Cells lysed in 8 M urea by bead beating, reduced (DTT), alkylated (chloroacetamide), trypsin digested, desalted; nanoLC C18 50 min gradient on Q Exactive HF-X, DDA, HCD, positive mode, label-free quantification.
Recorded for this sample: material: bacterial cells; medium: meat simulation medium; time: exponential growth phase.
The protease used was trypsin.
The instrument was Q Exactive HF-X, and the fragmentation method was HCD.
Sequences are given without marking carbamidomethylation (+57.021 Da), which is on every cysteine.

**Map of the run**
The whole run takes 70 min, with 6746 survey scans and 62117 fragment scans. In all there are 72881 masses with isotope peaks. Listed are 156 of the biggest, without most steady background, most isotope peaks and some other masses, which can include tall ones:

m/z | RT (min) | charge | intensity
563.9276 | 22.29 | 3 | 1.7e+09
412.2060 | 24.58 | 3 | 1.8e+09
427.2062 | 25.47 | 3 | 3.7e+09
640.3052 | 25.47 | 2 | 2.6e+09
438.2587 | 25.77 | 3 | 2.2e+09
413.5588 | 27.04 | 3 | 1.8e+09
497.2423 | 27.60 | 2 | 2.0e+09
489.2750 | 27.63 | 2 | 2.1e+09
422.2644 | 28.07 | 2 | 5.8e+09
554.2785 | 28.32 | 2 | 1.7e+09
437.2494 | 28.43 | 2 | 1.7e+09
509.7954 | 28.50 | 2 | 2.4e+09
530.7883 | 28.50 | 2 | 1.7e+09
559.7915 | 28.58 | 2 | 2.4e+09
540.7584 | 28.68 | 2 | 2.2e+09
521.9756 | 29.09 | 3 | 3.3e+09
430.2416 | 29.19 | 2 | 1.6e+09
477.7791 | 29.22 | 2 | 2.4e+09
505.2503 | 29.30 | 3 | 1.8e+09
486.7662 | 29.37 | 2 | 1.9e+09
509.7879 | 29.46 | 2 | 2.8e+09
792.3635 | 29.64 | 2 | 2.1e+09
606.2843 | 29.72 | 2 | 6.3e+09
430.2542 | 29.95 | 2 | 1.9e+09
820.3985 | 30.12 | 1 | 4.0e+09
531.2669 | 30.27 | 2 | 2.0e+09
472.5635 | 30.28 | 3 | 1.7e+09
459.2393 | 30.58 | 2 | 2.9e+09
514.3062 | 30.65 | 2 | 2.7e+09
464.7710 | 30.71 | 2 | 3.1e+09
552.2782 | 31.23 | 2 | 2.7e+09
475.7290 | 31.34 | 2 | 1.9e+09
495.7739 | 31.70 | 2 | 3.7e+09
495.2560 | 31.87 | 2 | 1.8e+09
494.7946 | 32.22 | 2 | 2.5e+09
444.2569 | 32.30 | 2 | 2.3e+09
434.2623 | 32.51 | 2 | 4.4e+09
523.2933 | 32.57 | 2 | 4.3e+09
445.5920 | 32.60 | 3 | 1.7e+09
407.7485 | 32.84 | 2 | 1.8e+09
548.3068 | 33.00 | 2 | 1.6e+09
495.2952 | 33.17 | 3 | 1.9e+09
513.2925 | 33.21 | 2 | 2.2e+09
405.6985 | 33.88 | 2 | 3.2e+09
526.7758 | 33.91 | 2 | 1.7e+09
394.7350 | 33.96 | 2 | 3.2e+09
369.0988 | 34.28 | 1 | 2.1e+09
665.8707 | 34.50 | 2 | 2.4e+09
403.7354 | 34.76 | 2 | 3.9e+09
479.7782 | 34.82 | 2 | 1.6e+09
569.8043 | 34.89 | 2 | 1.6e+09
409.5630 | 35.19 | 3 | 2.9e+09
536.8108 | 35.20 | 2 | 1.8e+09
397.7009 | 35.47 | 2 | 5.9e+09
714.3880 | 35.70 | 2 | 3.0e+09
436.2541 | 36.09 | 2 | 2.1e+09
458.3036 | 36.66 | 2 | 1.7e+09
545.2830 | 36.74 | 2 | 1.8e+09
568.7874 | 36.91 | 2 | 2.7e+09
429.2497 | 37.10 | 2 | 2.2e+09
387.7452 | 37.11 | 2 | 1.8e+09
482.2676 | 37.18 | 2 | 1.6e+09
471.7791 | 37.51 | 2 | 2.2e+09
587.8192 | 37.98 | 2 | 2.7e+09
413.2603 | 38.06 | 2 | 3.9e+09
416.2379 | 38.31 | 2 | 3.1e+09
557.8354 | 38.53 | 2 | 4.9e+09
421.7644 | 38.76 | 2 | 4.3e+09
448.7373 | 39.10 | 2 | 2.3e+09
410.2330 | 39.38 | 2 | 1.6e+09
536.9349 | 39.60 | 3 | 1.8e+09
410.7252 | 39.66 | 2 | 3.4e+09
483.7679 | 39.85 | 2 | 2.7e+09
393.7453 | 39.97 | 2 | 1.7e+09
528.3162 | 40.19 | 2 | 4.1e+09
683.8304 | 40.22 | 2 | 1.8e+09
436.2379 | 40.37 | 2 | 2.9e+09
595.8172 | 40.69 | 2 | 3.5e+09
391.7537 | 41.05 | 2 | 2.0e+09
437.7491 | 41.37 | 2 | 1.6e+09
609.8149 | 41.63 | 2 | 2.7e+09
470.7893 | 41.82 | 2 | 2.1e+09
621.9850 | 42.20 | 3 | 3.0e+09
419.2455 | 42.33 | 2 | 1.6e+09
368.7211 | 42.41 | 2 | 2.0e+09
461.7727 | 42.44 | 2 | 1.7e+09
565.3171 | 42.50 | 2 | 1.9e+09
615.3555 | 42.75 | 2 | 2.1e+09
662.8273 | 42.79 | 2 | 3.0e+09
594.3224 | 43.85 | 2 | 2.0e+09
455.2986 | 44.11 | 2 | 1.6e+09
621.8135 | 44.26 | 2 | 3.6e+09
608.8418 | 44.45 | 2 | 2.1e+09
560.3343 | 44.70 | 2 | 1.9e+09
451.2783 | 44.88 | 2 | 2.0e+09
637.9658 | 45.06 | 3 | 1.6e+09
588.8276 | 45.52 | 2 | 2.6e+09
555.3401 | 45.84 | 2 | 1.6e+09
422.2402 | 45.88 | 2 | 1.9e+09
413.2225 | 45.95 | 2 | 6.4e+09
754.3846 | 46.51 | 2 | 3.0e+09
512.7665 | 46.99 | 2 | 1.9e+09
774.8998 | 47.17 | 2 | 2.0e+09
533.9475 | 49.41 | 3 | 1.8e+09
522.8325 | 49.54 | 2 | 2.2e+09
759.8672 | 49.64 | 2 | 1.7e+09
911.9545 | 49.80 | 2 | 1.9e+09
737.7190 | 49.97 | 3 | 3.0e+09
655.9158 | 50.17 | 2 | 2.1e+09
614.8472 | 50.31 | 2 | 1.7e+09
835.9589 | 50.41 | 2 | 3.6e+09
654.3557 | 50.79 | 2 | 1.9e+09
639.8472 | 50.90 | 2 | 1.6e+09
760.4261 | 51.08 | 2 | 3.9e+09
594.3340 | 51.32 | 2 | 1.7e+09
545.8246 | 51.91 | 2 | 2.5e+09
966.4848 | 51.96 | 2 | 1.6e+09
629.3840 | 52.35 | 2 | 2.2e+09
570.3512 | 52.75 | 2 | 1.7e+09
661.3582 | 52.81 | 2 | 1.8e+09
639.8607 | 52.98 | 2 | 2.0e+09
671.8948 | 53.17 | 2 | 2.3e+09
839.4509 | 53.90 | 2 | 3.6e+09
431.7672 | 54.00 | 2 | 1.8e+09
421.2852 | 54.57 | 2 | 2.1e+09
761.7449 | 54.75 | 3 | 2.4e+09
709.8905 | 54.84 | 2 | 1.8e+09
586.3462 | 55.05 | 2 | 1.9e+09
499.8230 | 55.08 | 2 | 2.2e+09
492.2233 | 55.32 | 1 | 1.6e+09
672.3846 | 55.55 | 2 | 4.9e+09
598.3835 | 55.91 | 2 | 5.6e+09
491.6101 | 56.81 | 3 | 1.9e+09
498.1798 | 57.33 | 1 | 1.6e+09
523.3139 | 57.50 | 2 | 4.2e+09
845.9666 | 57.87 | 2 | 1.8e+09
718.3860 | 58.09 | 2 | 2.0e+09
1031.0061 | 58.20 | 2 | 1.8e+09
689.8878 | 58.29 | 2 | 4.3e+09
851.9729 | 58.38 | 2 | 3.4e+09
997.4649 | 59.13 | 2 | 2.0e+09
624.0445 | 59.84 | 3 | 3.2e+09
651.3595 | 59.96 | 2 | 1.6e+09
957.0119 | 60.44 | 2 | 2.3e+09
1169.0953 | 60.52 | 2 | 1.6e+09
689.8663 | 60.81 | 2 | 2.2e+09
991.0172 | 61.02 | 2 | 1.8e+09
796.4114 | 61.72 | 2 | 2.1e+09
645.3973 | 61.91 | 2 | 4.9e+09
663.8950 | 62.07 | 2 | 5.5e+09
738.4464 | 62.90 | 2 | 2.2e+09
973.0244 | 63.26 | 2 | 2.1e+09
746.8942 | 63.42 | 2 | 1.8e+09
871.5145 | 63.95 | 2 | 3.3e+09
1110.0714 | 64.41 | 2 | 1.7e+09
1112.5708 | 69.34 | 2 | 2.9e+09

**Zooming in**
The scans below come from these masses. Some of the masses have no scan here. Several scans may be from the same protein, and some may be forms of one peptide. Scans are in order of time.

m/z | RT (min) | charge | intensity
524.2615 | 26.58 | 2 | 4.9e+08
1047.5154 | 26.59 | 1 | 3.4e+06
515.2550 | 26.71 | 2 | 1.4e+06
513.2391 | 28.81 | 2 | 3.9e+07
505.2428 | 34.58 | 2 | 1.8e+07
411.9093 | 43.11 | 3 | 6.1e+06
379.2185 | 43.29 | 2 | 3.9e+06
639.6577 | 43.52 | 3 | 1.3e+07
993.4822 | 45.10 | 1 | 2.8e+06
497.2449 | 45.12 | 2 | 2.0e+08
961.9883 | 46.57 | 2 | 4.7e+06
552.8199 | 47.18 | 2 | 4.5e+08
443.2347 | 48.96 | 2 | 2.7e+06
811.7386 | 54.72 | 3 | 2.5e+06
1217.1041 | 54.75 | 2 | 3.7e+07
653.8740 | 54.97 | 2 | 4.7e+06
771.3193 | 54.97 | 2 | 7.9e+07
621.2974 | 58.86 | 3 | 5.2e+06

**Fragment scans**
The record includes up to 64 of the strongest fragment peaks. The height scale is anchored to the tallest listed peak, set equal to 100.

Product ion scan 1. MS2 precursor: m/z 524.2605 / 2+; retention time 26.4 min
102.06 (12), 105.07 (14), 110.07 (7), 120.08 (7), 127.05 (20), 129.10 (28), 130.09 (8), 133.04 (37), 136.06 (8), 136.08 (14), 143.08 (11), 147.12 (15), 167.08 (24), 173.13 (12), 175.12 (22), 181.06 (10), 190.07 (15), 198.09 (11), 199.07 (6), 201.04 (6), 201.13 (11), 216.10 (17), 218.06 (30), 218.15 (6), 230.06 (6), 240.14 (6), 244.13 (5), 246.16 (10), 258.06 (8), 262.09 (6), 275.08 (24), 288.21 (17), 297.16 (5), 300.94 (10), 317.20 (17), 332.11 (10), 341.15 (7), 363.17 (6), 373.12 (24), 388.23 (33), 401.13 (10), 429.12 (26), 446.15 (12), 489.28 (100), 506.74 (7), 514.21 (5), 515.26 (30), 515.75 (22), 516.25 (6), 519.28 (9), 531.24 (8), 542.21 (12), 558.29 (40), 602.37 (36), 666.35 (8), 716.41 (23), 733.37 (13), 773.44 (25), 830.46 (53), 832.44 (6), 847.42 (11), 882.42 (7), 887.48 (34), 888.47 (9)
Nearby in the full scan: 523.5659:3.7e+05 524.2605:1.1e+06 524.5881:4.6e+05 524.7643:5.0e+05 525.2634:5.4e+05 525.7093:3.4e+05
Assigned peaks: y_1 175.12; y_2 246.16; y_3 317.20; y_4 388.23; y_5 489.28; y_6 602.37; y_7 716.41; y_8 773.44; y_9 830.46; y_10 887.48; b_2 218.06; b_3 275.08; b_4 332.11; b_5 446.15; b_5-NH3 429.12; b_6-NH3 542.21; a_1 133.04; a_2 190.07; precursor-H2O 2+ 515.26; precursor-NH3 2+ 515.75; internal-AA 143.08; internal-TAA 244.13
Match: CGGGNITAAAR
Estimated probability: 0.99

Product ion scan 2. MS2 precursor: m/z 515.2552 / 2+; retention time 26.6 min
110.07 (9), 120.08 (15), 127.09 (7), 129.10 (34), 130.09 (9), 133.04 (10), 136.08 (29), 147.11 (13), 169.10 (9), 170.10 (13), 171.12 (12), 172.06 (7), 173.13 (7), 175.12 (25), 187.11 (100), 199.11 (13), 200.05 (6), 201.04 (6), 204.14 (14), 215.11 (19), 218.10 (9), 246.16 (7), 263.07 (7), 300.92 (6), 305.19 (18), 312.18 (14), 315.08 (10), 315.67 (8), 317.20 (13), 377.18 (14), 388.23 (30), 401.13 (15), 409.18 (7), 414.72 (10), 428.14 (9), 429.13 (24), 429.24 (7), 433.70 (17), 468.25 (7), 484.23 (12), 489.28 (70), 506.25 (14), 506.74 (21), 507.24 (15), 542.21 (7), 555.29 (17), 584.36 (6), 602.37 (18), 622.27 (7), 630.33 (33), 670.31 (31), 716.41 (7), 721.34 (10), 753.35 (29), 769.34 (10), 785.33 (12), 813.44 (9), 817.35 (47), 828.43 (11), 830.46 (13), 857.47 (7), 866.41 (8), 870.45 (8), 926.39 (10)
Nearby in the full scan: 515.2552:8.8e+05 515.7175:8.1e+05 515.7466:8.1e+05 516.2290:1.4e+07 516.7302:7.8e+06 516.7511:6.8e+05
Assigned peaks: none made
Match: unassigned

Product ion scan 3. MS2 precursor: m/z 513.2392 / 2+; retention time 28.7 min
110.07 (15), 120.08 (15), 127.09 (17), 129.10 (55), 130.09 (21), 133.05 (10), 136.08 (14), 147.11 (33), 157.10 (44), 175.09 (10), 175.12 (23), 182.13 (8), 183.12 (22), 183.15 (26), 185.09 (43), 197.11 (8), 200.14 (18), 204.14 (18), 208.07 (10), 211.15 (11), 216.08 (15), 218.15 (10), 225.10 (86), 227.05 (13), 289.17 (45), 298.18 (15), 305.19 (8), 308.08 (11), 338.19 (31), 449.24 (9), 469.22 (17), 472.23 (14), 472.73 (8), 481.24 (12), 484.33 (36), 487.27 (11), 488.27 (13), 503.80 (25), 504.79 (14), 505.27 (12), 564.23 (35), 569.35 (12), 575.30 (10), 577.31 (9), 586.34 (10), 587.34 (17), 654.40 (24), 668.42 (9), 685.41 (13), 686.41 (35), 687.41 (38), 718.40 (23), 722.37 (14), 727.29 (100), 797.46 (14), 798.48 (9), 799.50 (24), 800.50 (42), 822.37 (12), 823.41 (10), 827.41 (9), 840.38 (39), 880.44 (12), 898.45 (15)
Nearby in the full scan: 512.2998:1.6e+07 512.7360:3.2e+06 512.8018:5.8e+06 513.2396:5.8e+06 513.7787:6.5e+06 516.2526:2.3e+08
Assigned peaks: y_1 175.12; y_2 289.17; y_4 564.23; y_5 727.29; y_6 840.38; y_7 2+ 469.22; b_2 185.09; b_3 298.18; y_6-H2O 822.37; a_2 157.10; imm(C(cam)) 133.05; imm(Y) 136.08
Match: SPIYCDNR via the M+1 peak
Estimated probability: 0.90

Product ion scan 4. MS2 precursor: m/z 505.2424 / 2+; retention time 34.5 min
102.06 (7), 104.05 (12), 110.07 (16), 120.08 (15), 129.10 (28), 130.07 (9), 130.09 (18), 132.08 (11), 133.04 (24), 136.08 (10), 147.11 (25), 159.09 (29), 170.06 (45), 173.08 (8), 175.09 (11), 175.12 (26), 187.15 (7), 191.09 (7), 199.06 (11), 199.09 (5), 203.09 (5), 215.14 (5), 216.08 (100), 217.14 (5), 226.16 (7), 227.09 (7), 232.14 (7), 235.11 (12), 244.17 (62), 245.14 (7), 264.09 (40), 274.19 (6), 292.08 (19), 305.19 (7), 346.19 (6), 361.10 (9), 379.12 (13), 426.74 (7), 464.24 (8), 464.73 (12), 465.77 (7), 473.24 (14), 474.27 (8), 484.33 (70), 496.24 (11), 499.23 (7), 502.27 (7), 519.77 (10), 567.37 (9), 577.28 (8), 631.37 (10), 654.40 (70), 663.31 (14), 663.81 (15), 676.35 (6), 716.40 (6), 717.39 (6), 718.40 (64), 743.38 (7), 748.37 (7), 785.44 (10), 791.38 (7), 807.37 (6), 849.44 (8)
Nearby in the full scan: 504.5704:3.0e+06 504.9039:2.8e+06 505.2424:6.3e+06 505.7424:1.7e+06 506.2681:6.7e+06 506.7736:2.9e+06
Assigned peaks: y_1 175.12; y_2 274.19; y_4 484.33; y_5 631.37; y_6 718.40; y_7 849.44; b_2 292.08; b_3 379.12; y_5-CH4SO 567.37; y_6-CH4SO 654.40; y_7-CH4SO 785.44; b_3-H2O 361.10; a_1 133.04; a_2 264.09; precursor-CH4SO 2+ 473.24; precursor-H2O 2+ 496.24; imm(M) 104.05
Match: CMSM(+15.99)PLVR
Estimated probability: 0.99

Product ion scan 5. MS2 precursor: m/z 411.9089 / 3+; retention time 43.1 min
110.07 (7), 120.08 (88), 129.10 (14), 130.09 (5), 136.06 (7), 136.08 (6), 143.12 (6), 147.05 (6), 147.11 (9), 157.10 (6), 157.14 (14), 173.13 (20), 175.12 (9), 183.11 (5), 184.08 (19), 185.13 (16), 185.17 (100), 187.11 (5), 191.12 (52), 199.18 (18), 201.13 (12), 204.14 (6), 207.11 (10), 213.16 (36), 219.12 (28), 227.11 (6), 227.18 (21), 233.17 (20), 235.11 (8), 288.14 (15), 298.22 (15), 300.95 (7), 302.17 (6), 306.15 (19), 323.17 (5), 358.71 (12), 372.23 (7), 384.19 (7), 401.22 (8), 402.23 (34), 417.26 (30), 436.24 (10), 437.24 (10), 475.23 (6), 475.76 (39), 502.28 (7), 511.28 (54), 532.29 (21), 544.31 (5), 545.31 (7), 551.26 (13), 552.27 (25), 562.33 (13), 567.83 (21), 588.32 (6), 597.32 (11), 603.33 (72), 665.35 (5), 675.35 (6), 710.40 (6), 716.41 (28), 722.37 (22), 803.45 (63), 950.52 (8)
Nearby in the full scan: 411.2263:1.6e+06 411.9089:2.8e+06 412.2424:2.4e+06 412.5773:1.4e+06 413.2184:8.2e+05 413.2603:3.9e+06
Assigned peaks: y_1 147.11; y_3 417.26; y_4 532.29; y_5 603.33; y_5 2+ 302.17; y_6 716.41; y_6 2+ 358.71; y_7 803.45; y_7 2+ 402.23; y_8 950.52; y_8 2+ 475.76; y_9 2+ 511.28; y_10 2+ 567.83; b_2 213.16; y_1-H2O 129.10; y_1-NH3 130.09; y_9-H2O 2+ 502.28; a_2 185.17; internal-LA-CO 157.14; internal-SI-CO 173.13; internal-SI-H2O 183.11; internal-LA 185.13; internal-AF-CO 191.12; internal-SI 201.13; internal-FS-CO 207.11; internal-AF 219.12; internal-FS 235.11; internal-AFS-H2O 288.14; internal-AFS 306.15; imm(F) 120.08
Match: VLAFSIAN(+0.98)NRK
Estimated probability: 0.95

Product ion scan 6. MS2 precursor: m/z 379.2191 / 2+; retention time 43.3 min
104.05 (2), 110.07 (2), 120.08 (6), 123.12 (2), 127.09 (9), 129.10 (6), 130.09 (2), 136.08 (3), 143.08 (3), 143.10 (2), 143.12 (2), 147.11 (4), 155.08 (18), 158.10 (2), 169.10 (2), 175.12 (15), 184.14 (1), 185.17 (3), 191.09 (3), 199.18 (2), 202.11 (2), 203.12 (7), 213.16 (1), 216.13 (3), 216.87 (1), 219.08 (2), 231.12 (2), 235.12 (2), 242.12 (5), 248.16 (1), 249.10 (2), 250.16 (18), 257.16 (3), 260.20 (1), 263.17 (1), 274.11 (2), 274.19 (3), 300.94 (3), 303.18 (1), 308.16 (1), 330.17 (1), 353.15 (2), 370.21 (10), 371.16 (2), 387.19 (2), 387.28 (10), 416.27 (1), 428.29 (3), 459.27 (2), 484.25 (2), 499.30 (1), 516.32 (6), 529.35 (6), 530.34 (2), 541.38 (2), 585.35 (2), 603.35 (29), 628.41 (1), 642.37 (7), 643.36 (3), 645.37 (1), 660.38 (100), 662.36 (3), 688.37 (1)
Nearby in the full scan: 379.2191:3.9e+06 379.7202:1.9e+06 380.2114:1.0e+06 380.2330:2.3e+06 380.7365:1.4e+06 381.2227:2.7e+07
Assigned peaks: y_1 175.12; y_2 274.19; y_3 387.28; y_4 516.32; y_5 603.35; y_6 660.38; b_2 155.08; b_3 242.12; b_4 371.16; b_5 484.25; y_1-NH3 158.10; y_2-NH3 257.16; y_5-H2O 585.35; y_6-H2O 642.37; b_4-H2O 353.15; a_2 127.09; precursor-H2O 2+ 370.21; internal-LV-CO 185.17; internal-LV 213.16; internal-GSE 274.11; internal-SEL 330.17; internal-GSEL 387.19
Match: PGSELVR
Estimated probability: 0.99

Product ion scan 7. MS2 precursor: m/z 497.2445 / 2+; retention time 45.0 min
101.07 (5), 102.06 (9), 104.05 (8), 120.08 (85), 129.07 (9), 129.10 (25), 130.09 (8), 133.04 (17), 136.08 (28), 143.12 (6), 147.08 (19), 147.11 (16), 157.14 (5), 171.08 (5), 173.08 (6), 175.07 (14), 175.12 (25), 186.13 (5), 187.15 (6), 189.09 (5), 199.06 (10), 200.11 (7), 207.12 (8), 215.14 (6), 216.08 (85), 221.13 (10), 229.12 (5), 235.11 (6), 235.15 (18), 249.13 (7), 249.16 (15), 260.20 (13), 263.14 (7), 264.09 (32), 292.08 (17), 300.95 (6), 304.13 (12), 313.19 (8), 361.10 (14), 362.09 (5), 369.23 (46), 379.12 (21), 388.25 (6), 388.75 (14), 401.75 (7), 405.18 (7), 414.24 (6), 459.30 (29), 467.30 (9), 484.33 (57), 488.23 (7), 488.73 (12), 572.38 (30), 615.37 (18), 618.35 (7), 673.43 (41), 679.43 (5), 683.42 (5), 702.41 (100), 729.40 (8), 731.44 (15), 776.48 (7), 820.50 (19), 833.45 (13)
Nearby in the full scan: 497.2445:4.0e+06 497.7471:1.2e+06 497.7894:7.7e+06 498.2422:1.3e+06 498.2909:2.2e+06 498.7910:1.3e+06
Against scan 4, this peptide measures about 16.00 Da lighter. Recurring here: that scan's b_2, b_3, y_1 and y_4. Moved by the same mass: scan 4's y_5 to 615.37, y_6 to 702.41, y_7 to 833.45.
Assigned peaks: y_1 175.12; y_4 484.33; y_5 615.37; y_6 702.41; y_7 833.45; b_2 292.08; b_3 379.12; y_4-NH3 467.30; b_3-H2O 361.10; a_1 133.04; a_2 264.09; precursor-NH3 2+ 488.73; imm(M) 104.05
Match: CMSMPLVR
Estimated probability: 0.99
Another precursor seems to contribute: SSFTIAQIK [z=2] - y_1 147.11; b_2 175.07; y_2 260.20; y_4 459.30; y_5 572.38; y_6 673.43; y_7 820.50

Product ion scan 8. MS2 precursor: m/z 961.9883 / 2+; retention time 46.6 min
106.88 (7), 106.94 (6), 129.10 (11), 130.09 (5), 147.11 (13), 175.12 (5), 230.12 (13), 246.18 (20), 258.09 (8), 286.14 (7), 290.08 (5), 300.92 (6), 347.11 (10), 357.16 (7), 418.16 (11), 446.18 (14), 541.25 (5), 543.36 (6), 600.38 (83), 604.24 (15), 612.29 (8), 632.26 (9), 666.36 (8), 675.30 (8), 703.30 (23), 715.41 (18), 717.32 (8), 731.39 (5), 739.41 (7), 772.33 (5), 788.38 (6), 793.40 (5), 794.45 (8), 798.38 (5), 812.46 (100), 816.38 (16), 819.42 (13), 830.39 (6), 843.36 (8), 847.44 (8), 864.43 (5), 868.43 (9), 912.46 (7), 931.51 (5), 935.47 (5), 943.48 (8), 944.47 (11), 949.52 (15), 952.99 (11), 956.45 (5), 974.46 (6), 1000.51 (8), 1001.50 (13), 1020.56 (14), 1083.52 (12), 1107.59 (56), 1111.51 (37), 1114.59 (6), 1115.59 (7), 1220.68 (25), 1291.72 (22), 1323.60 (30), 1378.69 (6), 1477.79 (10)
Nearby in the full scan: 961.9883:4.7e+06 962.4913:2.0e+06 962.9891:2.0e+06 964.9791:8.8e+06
Assigned peaks: none made
Match: unknown

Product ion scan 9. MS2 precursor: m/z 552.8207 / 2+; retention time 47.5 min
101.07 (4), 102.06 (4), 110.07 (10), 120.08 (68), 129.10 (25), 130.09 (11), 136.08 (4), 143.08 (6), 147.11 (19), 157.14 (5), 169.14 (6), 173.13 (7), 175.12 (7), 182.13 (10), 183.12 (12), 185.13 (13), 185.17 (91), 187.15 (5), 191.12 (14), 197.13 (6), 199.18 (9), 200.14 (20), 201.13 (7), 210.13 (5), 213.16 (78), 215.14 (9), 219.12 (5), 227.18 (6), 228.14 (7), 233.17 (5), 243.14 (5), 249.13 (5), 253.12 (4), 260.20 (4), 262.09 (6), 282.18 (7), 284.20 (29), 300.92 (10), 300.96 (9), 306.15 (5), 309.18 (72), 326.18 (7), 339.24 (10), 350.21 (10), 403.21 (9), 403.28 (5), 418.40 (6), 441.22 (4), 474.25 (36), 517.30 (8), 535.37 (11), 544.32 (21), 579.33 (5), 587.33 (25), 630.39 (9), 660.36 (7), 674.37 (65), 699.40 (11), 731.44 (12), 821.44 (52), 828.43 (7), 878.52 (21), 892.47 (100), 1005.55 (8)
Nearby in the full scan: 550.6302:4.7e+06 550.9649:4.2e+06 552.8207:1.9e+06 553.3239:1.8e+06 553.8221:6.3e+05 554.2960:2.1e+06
Compared with scan 5, this peptide measures about 129.08 Da lighter. The peaks in common include scan 5's b_2. Moved by the same mass: scan 5's y_4 to 403.21 (y_3 here), y_5 to 474.25 (y_4 here), y_6 to 587.33 (y_5 here), y_7 to 674.37 (y_6 here), y_8 to 821.44 (y_7 here).
Assigned peaks: y_1 175.12; y_3 403.21; y_4 474.25; y_5 587.33; y_6 674.37; y_7 821.44; y_8 892.47; y_9 1005.55; b_2 213.16; b_3 284.20; a_2 185.17; internal-LA-CO 157.14; internal-SI-CO 173.13; internal-SI-H2O 183.12; internal-LA 185.13; internal-AF-CO 191.12; internal-SI 201.13; internal-AF 219.12; internal-AFS 306.15; imm(F) 120.08
Match: VLAFSIANNR
Estimated probability: 0.99

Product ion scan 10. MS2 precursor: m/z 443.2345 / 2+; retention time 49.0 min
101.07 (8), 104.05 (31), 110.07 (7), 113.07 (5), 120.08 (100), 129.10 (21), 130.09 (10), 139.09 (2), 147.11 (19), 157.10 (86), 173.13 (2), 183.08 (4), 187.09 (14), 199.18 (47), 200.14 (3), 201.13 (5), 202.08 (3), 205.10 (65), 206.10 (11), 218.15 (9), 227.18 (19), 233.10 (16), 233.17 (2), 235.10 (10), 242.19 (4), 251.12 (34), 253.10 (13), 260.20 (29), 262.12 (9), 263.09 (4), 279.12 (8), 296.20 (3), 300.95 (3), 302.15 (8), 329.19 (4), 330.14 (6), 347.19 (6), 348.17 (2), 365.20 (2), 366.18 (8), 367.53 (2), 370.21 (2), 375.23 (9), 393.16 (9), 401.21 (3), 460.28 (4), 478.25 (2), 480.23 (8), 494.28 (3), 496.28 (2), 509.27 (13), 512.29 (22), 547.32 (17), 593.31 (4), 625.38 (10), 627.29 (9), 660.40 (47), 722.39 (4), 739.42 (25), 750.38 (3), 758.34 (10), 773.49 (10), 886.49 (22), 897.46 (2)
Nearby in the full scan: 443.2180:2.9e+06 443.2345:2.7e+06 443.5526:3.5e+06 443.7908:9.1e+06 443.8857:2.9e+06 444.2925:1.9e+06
Assigned peaks: none made
Match: unidentified

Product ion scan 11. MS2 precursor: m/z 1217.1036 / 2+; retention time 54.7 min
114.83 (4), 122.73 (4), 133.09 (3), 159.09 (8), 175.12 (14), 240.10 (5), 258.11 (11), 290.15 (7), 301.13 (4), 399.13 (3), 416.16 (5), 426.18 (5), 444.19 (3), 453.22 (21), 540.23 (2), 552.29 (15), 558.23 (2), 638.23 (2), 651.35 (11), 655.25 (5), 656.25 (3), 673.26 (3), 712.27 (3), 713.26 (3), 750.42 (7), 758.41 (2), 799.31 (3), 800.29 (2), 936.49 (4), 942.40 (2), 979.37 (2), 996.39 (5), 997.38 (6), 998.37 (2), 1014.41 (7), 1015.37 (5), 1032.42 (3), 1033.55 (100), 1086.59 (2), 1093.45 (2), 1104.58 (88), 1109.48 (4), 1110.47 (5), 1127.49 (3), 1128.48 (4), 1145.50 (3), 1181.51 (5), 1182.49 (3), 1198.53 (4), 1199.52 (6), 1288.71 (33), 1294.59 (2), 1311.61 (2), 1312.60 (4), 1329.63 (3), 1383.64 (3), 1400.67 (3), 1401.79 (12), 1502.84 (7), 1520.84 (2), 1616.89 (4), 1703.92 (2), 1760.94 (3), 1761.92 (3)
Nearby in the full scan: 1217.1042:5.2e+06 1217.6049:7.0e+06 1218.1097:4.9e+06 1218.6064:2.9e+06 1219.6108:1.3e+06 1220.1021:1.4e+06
Assigned peaks: y_1 175.12; y_2 290.15; y_3 453.22; y_4 552.29; y_5 651.35; y_6 750.42; y_8 936.49; y_9 1033.55; y_10 1104.58; y_12 1288.71; y_13 1401.79; y_14 1502.84; y_15 1616.89; y_16 1703.92; y_17 1760.94; b_2 258.11; b_3 444.19; b_4 558.23; b_5 673.26; b_9 1032.42; b_10 1145.50; b_12 1329.63; b_13 1400.67; b_2-H2O 240.10; b_3-H2O 426.18; b_4-H2O 540.23; b_5-H2O 655.25; b_6-H2O 712.27; b_6-NH3 713.26; b_7-H2O 799.31; b_7-NH3 800.29; b_9-H2O 1014.41; b_10-H2O 1127.49; b_10-NH3 1128.48; b_11-H2O 1198.53; b_11-NH3 1199.52; b_12-H2O 1311.61; b_12-NH3 1312.60; b_13-NH3 1383.64; internal-WN 301.13; internal-WND 416.16; imm(W) 159.09
Match: EQWNDGSNTLAIAPGEVVVYDR
Estimated probability: 0.95
Next best: QEWNDGSNTLAIAPGEVVVYDR (confidence 0.05)
These differ by one swap of neighbours.

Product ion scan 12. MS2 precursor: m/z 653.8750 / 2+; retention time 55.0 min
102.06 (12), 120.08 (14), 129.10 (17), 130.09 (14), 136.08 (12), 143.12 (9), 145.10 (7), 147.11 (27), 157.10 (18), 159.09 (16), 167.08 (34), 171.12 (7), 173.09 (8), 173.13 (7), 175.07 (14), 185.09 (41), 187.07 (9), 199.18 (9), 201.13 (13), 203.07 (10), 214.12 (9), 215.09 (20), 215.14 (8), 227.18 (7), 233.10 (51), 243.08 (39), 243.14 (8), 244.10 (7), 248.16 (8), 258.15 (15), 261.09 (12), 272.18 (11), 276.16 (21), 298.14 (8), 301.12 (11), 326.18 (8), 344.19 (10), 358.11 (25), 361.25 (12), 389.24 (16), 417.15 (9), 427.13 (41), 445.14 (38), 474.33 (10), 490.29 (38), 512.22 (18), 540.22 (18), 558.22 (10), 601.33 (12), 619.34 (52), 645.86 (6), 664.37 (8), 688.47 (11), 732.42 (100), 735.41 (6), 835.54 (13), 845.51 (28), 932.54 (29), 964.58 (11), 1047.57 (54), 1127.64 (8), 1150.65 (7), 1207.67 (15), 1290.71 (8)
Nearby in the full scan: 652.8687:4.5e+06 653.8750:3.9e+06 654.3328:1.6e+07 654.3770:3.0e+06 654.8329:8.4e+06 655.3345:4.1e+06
Assigned peaks: y_1 147.11; y_2 248.16; y_3 361.25; y_4 474.33; y_6 688.47; y_7 835.54; y_8 964.58; y_10 1150.65; y_11 1207.67; b_2 157.10; b_3 214.12; y_1-NH3 130.09; a_2 129.10; imm(E) 102.06; imm(F) 120.08
Match: VGGEEFTIILTK
Estimated probability: 0.99
Another precursor seems to contribute: EMDSLLETIEK [z=2] - b_2 261.09; y_2 276.16; y_3 389.24; y_4 490.29; y_5 619.34; y_6 732.42; y_7 845.51; y_8 932.54; y_9 1047.57

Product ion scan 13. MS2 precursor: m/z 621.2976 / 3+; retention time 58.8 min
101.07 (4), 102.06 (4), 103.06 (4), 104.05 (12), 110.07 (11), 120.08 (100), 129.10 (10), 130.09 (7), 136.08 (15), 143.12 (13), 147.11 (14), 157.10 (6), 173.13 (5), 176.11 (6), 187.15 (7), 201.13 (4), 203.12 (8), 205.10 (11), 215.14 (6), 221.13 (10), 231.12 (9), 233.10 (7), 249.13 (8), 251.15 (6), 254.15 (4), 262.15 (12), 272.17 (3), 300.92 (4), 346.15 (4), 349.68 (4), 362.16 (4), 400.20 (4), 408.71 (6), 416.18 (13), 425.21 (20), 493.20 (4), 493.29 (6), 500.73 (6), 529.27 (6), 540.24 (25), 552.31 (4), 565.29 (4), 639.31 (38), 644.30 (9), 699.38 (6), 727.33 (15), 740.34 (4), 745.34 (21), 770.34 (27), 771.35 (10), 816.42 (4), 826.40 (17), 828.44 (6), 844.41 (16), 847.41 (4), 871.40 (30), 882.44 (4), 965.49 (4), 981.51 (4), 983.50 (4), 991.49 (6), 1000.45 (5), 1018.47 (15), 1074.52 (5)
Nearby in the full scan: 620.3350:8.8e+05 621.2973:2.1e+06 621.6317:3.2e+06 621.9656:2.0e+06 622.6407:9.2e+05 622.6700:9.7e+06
Assigned peaks: y_1 147.11; y_2 262.15; y_3 425.21; y_4 540.24; y_5 639.31; y_7 871.40; y_8 1018.47; b_3 416.18; b_4 529.27; b_5 644.30; b_6 745.34; b_7 844.41; b_8 991.49; y_1-H2O 129.10; y_1-NH3 130.09; y_8-H2O 2+ 500.73; b_6-H2O 727.33; b_7-H2O 826.40; b_9-H2O 1074.52; a_7 816.42; internal-TV-CO 173.13; internal-TV 201.13; internal-TM-CO 205.10; internal-FT-CO 221.13; internal-FT-H2O 231.12; internal-TM 233.10; internal-FT 249.13; internal-MVD 346.15; internal-VDYD 493.20; imm(M) 104.05; imm(H) 110.07; imm(F) 120.08; imm(Y) 136.08
Match: FMHLDTVFTMVDYDK
Estimated probability: 0.99

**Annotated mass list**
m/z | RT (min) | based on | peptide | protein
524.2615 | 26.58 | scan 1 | CGGGNITAAAR | arcA
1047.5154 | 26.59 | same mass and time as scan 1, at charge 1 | CGGGNITAAAR | arcA
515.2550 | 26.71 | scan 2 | unlabelled | -
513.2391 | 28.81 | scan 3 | SPIYCDNR via the M+1 peak | pyrE
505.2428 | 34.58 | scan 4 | CMSM(+15.99)PLVR | arcA
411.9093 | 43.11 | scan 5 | VLAFSIAN(+0.98)NRK | arcA
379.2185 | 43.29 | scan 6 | PGSELVR | arcA
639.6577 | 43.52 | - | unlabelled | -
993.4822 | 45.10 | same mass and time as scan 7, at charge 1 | CMSMPLVR | arcA
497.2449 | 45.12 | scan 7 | CMSMPLVR | arcA
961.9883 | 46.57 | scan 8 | unlabelled | -
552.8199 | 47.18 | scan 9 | VLAFSIANNR | arcA
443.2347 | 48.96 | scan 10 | unlabelled | -
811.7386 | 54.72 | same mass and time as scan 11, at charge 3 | EQWNDGSNTLAIAPGEVVVYDR | arcA
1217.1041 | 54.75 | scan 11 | EQWNDGSNTLAIAPGEVVVYDR | arcA
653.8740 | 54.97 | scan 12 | VGGEEFTIILTK | GGDEF domain-containing protein (A0A7Z8D0U9)
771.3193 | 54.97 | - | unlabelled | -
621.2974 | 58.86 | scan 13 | FMHLDTVFTMVDYDK | arcA

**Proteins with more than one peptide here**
- Scans 1, 4, 5, 6, 7, 9, 11 and 13: 7 peptides of Arginine deiminase (arcA, A0AAW8RAT9). These scans cover residues 260-285, 336-368, 387-393 and 400-407 of its 412 residues.